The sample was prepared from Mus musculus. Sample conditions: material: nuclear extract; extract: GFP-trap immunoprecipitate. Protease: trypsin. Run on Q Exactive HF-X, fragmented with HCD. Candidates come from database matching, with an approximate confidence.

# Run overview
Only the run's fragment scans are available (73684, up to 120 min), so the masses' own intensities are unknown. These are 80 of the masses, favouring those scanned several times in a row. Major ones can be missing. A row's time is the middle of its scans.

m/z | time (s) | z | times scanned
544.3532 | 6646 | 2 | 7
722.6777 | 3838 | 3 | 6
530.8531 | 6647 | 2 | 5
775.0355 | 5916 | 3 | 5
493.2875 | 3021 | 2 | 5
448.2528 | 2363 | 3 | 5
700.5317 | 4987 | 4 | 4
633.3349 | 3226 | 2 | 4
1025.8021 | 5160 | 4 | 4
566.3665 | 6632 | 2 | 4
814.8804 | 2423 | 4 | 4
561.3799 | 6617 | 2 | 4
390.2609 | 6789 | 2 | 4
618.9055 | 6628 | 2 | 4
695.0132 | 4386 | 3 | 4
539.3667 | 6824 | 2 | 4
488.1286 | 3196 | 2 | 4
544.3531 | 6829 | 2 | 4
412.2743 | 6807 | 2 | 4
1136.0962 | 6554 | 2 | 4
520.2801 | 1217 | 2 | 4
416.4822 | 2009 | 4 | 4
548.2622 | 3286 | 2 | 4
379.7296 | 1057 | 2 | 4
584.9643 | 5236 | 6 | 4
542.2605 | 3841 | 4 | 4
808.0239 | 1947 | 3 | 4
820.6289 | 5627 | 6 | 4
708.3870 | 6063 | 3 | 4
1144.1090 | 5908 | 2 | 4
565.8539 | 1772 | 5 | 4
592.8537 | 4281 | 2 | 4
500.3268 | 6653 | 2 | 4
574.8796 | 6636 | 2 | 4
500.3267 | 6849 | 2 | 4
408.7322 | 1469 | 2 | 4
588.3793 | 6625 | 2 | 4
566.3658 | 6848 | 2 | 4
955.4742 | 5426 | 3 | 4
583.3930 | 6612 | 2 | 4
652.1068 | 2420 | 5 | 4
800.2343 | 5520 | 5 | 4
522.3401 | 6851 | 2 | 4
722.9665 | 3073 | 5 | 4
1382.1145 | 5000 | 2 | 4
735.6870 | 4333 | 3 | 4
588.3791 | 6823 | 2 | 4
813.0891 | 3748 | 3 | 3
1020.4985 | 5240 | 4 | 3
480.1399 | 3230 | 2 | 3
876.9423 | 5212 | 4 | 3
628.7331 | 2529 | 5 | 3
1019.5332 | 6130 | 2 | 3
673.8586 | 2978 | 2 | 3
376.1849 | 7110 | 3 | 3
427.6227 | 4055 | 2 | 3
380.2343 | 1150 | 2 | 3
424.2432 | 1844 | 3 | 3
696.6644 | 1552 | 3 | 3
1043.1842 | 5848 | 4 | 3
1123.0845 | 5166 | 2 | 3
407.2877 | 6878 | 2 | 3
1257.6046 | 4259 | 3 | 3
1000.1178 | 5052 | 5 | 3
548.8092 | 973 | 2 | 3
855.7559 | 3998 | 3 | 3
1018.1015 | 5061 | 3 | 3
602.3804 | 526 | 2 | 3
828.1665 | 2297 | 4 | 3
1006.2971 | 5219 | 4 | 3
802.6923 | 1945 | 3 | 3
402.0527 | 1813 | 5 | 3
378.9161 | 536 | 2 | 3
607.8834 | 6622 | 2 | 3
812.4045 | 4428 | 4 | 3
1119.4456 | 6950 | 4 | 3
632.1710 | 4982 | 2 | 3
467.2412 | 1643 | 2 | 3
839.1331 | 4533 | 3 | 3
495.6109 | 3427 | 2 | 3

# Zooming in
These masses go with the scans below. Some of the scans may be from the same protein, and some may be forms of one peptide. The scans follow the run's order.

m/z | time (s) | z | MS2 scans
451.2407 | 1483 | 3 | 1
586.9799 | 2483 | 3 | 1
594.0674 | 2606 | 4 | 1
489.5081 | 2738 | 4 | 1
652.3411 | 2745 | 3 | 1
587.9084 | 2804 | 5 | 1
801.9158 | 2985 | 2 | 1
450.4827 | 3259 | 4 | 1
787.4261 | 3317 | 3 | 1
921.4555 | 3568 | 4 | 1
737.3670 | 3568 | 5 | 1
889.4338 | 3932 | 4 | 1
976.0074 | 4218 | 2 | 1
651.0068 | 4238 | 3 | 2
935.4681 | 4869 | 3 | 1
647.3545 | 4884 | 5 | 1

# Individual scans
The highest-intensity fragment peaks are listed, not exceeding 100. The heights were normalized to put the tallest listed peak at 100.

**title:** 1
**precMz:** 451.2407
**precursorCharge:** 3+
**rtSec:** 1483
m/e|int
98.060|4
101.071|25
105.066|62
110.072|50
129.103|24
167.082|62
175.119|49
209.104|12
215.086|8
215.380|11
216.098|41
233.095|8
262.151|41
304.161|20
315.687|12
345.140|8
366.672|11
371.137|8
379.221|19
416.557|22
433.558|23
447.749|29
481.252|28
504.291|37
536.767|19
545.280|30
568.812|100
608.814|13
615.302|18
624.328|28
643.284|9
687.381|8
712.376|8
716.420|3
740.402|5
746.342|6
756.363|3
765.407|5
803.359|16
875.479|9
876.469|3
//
Peptide call: SQELHLRPESR - confident
Source protein: Nuclear receptor corepressor 2 (Ncor2, Q9WU42)
Peak assignments:
101.071	imm Q
110.072	imm H
175.119	y1
216.098	b2
262.151	y2
345.140	b3
379.221	y6^2
447.749	y7^2
504.291	y8^2
568.812	y9^2
624.328	y10-17^2
740.402	y6-17

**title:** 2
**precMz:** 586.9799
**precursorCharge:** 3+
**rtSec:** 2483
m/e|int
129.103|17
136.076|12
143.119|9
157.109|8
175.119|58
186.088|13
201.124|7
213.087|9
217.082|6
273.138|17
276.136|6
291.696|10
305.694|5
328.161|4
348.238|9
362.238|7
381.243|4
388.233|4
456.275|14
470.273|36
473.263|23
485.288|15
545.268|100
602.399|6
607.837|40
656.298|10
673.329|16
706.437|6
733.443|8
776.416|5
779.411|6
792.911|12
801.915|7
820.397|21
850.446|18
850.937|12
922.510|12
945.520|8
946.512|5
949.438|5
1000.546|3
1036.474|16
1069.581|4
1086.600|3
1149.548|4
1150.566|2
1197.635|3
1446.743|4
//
Peptide call: RRPSLLSEFQPGSER - confident
Source protein: Nuclear receptor corepressor 2 (Ncor2, Q9WU42)
Peak assignments:
157.109	b2^2
175.119	y1
201.124	internal SL
217.082	internal SE
273.138	y5^2
276.136	internal FQ
305.694	b5^2
328.161	y6-18^2
362.238	b6^2
470.273	b8^2
545.268	y5
607.837	b10^2
656.298	y6-17
673.329	y6
706.437	b6-17
792.911	b14^2
801.915	y14^2
820.397	y7
922.510	b8-17
949.438	y8
1036.474	y9
1069.581	b9-17
1086.600	b9
1149.548	y10
1197.635	b10-17

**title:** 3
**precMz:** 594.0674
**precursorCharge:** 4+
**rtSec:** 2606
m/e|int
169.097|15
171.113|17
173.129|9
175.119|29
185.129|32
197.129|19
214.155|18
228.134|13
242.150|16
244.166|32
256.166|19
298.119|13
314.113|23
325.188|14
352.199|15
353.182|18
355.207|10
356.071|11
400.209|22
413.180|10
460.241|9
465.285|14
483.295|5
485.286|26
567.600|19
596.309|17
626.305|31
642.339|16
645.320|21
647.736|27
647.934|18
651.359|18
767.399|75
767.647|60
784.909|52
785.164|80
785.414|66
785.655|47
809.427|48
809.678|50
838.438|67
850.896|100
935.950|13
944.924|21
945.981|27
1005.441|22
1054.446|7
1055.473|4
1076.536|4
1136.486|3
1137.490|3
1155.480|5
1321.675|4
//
Peptide call: QLGAISQGMSVQLRVPHSEHAK - possible
Source protein: a variant or close relative of Nuclear receptor corepressor 2 (Ncor2, Q9WU42), if the peptide is right
Peak assignments:
214.155	a2
242.150	b2
352.199	b4-18
353.182	b4-17
355.207	y3
465.285	b5-18
483.295	b5
651.359	y11^2
838.438	y15^2
945.981	y17^2

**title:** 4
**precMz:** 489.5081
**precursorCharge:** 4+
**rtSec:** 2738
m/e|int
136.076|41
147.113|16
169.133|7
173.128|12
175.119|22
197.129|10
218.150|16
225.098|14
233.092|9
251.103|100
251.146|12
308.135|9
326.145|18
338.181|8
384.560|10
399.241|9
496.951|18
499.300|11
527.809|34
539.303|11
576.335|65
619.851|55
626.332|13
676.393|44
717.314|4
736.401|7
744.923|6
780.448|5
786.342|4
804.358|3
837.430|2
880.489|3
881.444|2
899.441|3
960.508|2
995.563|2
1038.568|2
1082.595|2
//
Peptide call: DYTSHLSPGSIIQPQRR - confident
Source protein: Nuclear receptor corepressor 2 (Ncor2, Q9WU42)
Peak assignments:
136.076	imm Y
175.119	y1
225.098	internal SH
251.103	a2
308.135	internal TSH-18
326.145	internal TSH
338.181	internal SHL
384.560	y10^3
399.241	y6^2
496.951	y13^3
499.300	y8^2
527.809	y9^2
539.303	y4-17
576.335	y10^2
619.851	y11^2
676.393	y12^2
717.314	b6
744.923	y13^2
780.448	y6-17
786.342	b7-18
804.358	b7

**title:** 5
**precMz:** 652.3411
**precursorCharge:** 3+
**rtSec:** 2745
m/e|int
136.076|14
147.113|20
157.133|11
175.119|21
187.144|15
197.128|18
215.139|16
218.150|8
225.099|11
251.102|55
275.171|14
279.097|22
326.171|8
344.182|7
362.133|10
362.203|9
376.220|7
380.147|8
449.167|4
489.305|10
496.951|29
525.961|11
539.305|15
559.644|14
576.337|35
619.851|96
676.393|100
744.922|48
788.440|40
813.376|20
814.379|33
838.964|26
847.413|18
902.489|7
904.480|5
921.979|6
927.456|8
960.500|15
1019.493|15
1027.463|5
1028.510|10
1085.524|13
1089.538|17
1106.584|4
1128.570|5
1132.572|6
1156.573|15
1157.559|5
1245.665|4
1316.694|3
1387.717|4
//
The same neutral mass as scan 4, at another charge and at about the same time. Recurring here: scan 4's y1, y10^2, y11^2, y12^2 and y13^2.
Peptide call: DYTSHLSPGSIIQPQRR - probable
Source protein: Nuclear receptor corepressor 2 (Ncor2, Q9WU42)
Peak assignments:
136.076	imm Y
175.119	y1
225.099	internal SH
251.102	a2
279.097	b2
362.133	b3-18
380.147	b3
449.167	b4-18
525.961	y14^3
539.305	y4-17
559.644	y15^3
576.337	y10^2
619.851	y11^2
676.393	y12^2
744.922	y13^2
788.440	y14^2
838.964	y15^2
Probably mixed in: LAQQQAALLMQQEERAK, 3+, precursor 652.68. Ions: y1 147.113, y2 218.150, y8 1019.493, y9 1132.572, y10 1245.665, y11 1316.694

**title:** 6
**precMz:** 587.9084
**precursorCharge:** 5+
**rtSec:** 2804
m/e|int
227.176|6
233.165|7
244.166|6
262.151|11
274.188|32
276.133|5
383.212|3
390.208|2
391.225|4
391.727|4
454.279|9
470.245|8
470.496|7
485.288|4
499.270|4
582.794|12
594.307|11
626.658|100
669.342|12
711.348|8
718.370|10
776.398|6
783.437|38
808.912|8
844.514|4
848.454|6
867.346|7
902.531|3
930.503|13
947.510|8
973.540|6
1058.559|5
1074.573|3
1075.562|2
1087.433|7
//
Peptide call: RPSLLSEFQPGSERSQELHLRPESR - probable
Source protein: Nuclear receptor corepressor 2 (Ncor2, Q9WU42)
Peak assignments:
227.176	internal LL
262.151	y2
276.133	internal FQ
383.212	b7-18^2
454.279	b4
594.307	y15^3
626.658	y16^3
669.342	y17^3
718.370	y18^3
783.437	b7
930.503	b8
1058.559	b9

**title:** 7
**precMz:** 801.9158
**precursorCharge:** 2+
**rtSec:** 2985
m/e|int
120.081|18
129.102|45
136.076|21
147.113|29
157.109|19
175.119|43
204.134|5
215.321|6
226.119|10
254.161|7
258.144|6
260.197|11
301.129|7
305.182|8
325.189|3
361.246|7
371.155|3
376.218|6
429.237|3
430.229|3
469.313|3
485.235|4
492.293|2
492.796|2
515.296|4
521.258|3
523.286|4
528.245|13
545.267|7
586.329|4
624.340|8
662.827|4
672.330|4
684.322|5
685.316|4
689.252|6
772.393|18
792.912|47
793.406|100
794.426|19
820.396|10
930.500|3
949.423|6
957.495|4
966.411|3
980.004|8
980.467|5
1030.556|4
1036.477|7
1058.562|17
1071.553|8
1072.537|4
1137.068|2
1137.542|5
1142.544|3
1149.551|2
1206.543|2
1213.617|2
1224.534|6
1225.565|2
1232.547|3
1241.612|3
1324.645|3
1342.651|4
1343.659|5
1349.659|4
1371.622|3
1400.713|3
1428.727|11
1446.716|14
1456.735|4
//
Compared with scan 2, this peptide measures about 156.10 Da lighter. Shared peaks include scan 2's y1, y5, y7, y8, y9 and y10. Moved by the same mass: that scan's b9 to 930.500 (b8 here).
Peptide call: RPSLLSEFQPGSER - confident
Source protein: Nuclear receptor corepressor 2 (Ncor2, Q9WU42)
Peak assignments:
120.081	imm F
157.109	y1-18
175.119	y1
226.119	internal QP
254.161	b2
371.155	internal PGSE
528.245	y5-17
545.267	y5
792.912	prec-18^2
793.406	prec-17^2
820.396	y7
930.500	b8
949.423	y8
1036.477	y9
1058.562	b9
1149.551	y10
1349.659	y12
1400.713	a13
1428.727	b13
1446.716	y13

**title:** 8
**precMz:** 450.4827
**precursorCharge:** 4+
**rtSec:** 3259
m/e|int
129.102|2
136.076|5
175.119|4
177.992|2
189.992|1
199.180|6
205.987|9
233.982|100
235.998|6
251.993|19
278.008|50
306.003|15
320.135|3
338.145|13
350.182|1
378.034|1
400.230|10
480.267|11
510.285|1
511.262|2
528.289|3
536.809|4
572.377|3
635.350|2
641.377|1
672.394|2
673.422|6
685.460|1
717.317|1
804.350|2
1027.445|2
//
Relative to scan 4, this peptide measures about 156.10 Da lighter. The peaks in common include that scan's b6, b7 and y1.
Peptide call: DYTSHLSPGSIIQPQR - probable
Source protein: Nuclear receptor corepressor 2 (Ncor2, Q9WU42)
Peak assignments:
136.076	imm Y
175.119	y1
400.230	y3
511.262	y4-17
528.289	y4
641.377	y5
717.317	b6
804.350	b7
1027.445	b10-18

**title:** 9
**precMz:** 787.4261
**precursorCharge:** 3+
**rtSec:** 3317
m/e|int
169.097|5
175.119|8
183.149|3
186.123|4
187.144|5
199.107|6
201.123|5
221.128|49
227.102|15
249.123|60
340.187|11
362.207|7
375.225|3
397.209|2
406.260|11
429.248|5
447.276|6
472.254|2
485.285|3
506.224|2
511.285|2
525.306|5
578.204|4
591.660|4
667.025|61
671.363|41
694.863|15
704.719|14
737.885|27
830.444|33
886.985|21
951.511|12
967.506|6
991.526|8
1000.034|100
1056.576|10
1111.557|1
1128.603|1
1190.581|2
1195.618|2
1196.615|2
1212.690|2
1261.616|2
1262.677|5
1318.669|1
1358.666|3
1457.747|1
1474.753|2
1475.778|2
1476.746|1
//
Peptide call: TFLPELGKPDIEFTESKRPR - probable
Source protein: Nuclear receptor corepressor 2 (Ncor2, Q9WU42)
Peak assignments:
175.119	y1
186.123	internal GK
199.107	internal PE-28
221.128	a2
227.102	internal PE
249.123	b2
340.187	internal LPE
362.207	b3
397.209	internal PELG
525.306	internal PELGK
667.025	y17^3
704.719	y18^3
737.885	y12^2
830.444	y14^2
886.985	y15^2
951.511	y16^2
991.526	y17-17^2
1000.034	y17^2
1056.576	y18^2
1262.677	y10
1457.747	y12-17
1474.753	y12

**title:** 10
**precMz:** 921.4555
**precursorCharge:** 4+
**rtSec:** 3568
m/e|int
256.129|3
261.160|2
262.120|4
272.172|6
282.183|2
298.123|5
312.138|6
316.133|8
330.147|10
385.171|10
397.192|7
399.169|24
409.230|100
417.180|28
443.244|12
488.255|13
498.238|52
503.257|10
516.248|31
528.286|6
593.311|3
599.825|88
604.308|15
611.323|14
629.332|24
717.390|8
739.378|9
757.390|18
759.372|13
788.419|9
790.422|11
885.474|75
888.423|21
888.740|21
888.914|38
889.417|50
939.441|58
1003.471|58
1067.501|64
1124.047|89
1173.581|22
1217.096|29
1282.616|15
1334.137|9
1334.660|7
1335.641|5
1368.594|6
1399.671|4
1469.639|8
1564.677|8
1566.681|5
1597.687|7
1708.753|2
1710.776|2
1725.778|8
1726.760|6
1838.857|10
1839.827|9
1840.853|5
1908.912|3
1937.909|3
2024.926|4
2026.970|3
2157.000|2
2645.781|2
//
Peptide call: KLNTHNRNEPEYNIGQPGTEIFNMPAITGAGGGGK - possible
Source protein: a variant or close relative of Nuclear receptor corepressor 2 (Ncor2, Q9WU42), if the peptide is right
Peak assignments:
261.160	y3
443.244	y11^2
503.257	y7
604.308	y8
717.390	y9
788.419	y10
885.474	y11
1334.137	b23^2
1399.671	b24^2
1908.912	b16
Probably mixed in: TPMSVLQQTGGSMMDGPGPRIPDHPR, 3+, precursor 921.44. Ions: y2 272.172, b3 330.147, y3 409.230, b4 417.180, b5 516.248, b6 629.332, b7 757.390, b15 1564.677

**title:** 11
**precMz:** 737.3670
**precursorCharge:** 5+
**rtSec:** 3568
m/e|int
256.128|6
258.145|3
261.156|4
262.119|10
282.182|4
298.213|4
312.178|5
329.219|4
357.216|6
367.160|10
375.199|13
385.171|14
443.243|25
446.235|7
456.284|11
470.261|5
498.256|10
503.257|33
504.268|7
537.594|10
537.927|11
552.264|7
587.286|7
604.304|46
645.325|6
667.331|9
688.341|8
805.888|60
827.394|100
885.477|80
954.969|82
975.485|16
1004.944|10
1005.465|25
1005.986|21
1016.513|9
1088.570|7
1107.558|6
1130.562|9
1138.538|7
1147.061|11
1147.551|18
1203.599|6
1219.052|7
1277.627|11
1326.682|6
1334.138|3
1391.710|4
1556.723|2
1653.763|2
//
Peptide call: KLNTHNRNEPEYNIGQPGTEIFNMPAITGAGGGGK - probable
Source protein: a variant or close relative of Nuclear receptor corepressor 2 (Ncor2, Q9WU42)
Peak assignments:
256.128	internal PGT
261.156	y3
262.119	internal FN
282.182	internal PAI
375.199	y5
385.171	internal PGTE
443.243	y11^2
446.235	y6
498.256	internal PGTEI
503.257	y7
537.594	b13^3
537.927	b13^3+i
587.286	y8-17
604.304	y8
645.325	internal PGTEIF
667.331	b11^2
688.341	b18^3
805.888	b13^2
885.477	y11
954.969	b16^2
1016.513	y12
1107.558	b9
1130.562	y13
1138.538	b20-17^2
1147.061	b20^2
1203.599	b21^2
1277.627	y14
1334.138	b23^2

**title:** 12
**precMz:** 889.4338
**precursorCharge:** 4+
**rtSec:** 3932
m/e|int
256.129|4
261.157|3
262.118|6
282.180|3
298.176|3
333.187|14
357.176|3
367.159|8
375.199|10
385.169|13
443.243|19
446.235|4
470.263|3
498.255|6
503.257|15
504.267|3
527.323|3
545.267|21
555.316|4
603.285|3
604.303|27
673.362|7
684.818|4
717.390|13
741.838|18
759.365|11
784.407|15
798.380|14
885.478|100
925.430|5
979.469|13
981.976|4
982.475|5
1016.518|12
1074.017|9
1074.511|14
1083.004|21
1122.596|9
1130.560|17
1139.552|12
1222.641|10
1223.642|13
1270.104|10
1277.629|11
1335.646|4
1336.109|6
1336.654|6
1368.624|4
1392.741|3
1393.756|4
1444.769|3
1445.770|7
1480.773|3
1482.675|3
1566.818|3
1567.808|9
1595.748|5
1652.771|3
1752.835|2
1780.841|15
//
Relative to scan 11, this peptide measures about 128.09 Da lighter. The peaks in common include scan 11's y6, y7, y8, y11, y11^2, y12, y13 and y14. Moved by the same mass, divided by the ion's charge: that scan's b9 to 979.469 (b8 here), b11^2 to 603.285 (b10^2 here), b13^2 to 741.838 (b12^2 here), b20^2 to 1083.004 (b19^2 here), b21^2 to 1139.552 (b20^2 here).
Peptide call: LNTHNRNEPEYNIGQPGTEIFNMPAITGAGGGGK - confident
Source protein: a variant or close relative of Nuclear receptor corepressor 2 (Ncor2, Q9WU42)
Peak assignments:
256.129	internal PGT
261.157	y3
262.118	internal FN
282.180	internal PAI
375.199	y5
385.169	internal PGTE
443.243	y11^2
446.235	y6
498.255	internal PGTEI
503.257	y7
603.285	b10^2
604.303	y8
684.818	b11^2
717.390	y9
741.838	b12^2
798.380	b13^2
885.478	y11
979.469	b8
1016.518	y12
1083.004	b19^2
1130.560	y13
1139.552	b20^2
1270.104	b22^2
1277.629	y14
1368.624	b11
1482.675	b12
1595.748	b13
1652.771	b14
1752.835	a15
1780.841	b15

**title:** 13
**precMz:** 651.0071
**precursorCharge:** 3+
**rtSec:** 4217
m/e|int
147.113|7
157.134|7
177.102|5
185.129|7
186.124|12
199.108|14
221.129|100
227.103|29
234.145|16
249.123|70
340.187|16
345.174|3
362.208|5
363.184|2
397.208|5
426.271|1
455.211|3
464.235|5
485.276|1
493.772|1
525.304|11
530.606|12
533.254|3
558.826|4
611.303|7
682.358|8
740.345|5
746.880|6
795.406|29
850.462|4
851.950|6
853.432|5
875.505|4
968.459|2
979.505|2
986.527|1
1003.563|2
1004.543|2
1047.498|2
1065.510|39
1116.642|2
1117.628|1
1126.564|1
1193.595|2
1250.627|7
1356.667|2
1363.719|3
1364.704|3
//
Compared with scan 9, this peptide measures about 409.26 Da lighter. Shared peaks include scan 9's b2 and b3. Shifted by that mass, divided by the ion's charge: that scan's y10 to 853.432 (y7 here), y12 to 1065.510 (y9 here), y12^2 to 533.254 (y9^2 here), y15^2 to 682.358 (y12^2 here), y16^2 to 746.880 (y13^2 here).
Peptide call: TFLPELGKPDIEFTESK - confident
Source protein: Nuclear receptor corepressor 2 (Ncor2, Q9WU42)
Peak assignments:
147.113	y1
186.124	internal GK
199.108	internal PE-28
221.129	a2
227.103	internal PE
234.145	y2
249.123	b2
340.187	internal LPE
345.174	y3-18
362.208	b3
363.184	y3
397.208	internal PELG
455.211	internal PDIE
464.235	y4
525.304	internal PELGK
530.606	y14^3
533.254	y9^2
611.303	y5
682.358	y12^2
740.345	y6
746.880	y13^2
795.406	y14^2
851.950	y15^2
853.432	y7
968.459	y8
1047.498	y9-18
1065.510	y9
1193.595	y10
1250.627	y11
1363.719	y12

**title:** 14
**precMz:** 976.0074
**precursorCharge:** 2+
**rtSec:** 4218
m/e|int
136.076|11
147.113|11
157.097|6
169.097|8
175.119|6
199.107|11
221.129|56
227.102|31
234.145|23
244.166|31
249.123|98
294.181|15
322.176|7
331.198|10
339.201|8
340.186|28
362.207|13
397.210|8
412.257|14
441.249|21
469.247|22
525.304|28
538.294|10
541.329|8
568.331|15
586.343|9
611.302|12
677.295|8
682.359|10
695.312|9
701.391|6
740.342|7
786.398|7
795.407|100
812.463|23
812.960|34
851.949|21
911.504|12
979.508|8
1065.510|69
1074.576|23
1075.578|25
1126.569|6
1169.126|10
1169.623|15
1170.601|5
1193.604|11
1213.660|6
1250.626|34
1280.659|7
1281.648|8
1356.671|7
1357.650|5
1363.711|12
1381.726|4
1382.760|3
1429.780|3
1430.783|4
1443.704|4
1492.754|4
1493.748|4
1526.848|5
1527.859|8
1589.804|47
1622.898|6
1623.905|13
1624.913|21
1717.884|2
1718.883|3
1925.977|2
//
Same neutral mass as scan 13, at another charge and at about the same time. Recurring here: that scan's y6, y9, y10, y11, y12, y12^2, y14^2 and y15^2.
Peptide call: TFLPELGKPDIEFTESK - confident
Source protein: Nuclear receptor corepressor 2 (Ncor2, Q9WU42)
Peak assignments:
147.113	y1
199.107	internal PE-28
221.129	a2
227.102	internal PE
234.145	y2
249.123	b2
322.176	internal LPE-18
340.186	internal LPE
362.207	b3
397.210	internal PELG
441.249	b4-18
525.304	internal PELGK
611.302	y5
682.359	y12^2
701.391	b6
740.342	y6
786.398	b14-17^2
795.407	y14^2
851.949	y15^2
1065.510	y9
1193.604	y10
1250.626	y11
1363.711	y12
1492.754	y13
1493.748	y13+i
1589.804	y14

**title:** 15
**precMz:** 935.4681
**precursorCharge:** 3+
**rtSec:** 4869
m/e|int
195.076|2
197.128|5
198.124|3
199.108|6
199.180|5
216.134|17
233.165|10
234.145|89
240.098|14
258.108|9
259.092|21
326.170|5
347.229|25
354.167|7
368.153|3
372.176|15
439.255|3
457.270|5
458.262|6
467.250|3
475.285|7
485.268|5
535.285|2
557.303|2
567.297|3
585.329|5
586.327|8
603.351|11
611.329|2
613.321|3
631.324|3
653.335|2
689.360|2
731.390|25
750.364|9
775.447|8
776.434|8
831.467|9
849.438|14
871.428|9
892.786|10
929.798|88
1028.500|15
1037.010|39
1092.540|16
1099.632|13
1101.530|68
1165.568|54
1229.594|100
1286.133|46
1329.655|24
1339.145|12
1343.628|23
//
Peptide call: EELIQNMDRVDREITMVEQQISK - confident
Source protein: Nuclear receptor corepressor 2 (Ncor2, Q9WU42)
Peak assignments:
216.134	y2-18
234.145	y2
240.098	internal EQ-18
258.108	internal EQ
259.092	b2
347.229	y3
354.167	b3-18
372.176	b3
457.270	y4-18
458.262	y4-17
467.250	b4-18
475.285	y4
485.268	b4
585.329	y5-18
586.327	y5-17
603.351	y5
613.321	b5
653.335	y11^2
731.390	y12^2
750.364	b12^2
831.467	y7
849.438	y21^3
871.428	b14^2
929.798	prec-17^3
1028.500	b17-17^2
1037.010	b17^2
1092.540	b18-18^2
1101.530	b18^2
1165.568	b19^2
1229.594	b20^2
1286.133	b21^2
1329.655	b22^2
1343.628	b11

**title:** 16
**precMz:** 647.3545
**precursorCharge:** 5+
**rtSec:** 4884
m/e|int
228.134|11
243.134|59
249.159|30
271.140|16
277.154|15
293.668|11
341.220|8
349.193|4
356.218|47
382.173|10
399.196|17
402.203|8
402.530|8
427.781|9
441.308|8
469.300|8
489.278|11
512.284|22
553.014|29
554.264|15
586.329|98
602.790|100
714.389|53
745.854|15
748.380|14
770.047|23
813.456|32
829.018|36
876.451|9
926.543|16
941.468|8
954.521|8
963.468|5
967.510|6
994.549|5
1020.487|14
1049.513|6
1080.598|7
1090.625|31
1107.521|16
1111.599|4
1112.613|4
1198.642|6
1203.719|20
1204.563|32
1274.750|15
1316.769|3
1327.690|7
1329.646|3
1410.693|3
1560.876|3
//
Peptide call: LELLPDTLLRPSPLLATGQPSGSEDLTKDR - probable
Source protein: Nuclear receptor corepressor 2 (Ncor2, Q9WU42)
Peak assignments:
243.134	b2
356.218	b3
441.308	a4
469.300	b4
554.264	y10^2
602.790	y11^2
745.854	y14^2
876.451	y7
963.468	y8
1020.487	y9
1107.521	y10
1204.563	y11

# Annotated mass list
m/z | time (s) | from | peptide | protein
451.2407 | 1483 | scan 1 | SQELHLRPESR | Ncor2
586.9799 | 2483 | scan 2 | RRPSLLSEFQPGSER | Ncor2
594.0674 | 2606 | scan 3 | QLGAISQGMSVQLRVPHSEHAK (uncertain) | a variant or close relative of Ncor2, if the peptide is right
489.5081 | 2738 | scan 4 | DYTSHLSPGSIIQPQRR | Ncor2
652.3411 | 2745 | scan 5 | DYTSHLSPGSIIQPQRR | Ncor2
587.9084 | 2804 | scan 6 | RPSLLSEFQPGSERSQELHLRPESR | Ncor2
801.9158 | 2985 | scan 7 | RPSLLSEFQPGSER | Ncor2
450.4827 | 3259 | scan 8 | DYTSHLSPGSIIQPQR | Ncor2
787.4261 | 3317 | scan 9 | TFLPELGKPDIEFTESKRPR | Ncor2
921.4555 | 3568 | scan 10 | KLNTHNRNEPEYNIGQPGTEIFNMPAITGAGGGGK (uncertain) | a variant or close relative of Ncor2, if the peptide is right
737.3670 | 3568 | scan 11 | KLNTHNRNEPEYNIGQPGTEIFNMPAITGAGGGGK | a variant or close relative of Ncor2
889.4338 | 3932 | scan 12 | LNTHNRNEPEYNIGQPGTEIFNMPAITGAGGGGK | a variant or close relative of Ncor2
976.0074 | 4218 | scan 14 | TFLPELGKPDIEFTESK | Ncor2
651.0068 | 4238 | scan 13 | TFLPELGKPDIEFTESK | Ncor2
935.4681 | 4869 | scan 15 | EELIQNMDRVDREITMVEQQISK | Ncor2
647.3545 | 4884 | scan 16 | LELLPDTLLRPSPLLATGQPSGSEDLTKDR | Ncor2

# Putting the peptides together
- Scans 1, 2, 4, 5, 6, 7, 8, 9, 11, 12, 13, 14, 15 and 16: 12 peptides of Nuclear receptor corepressor 2 (Ncor2, Q9WU42) or of its close relatives. Scans 3 and 10 may belong here too.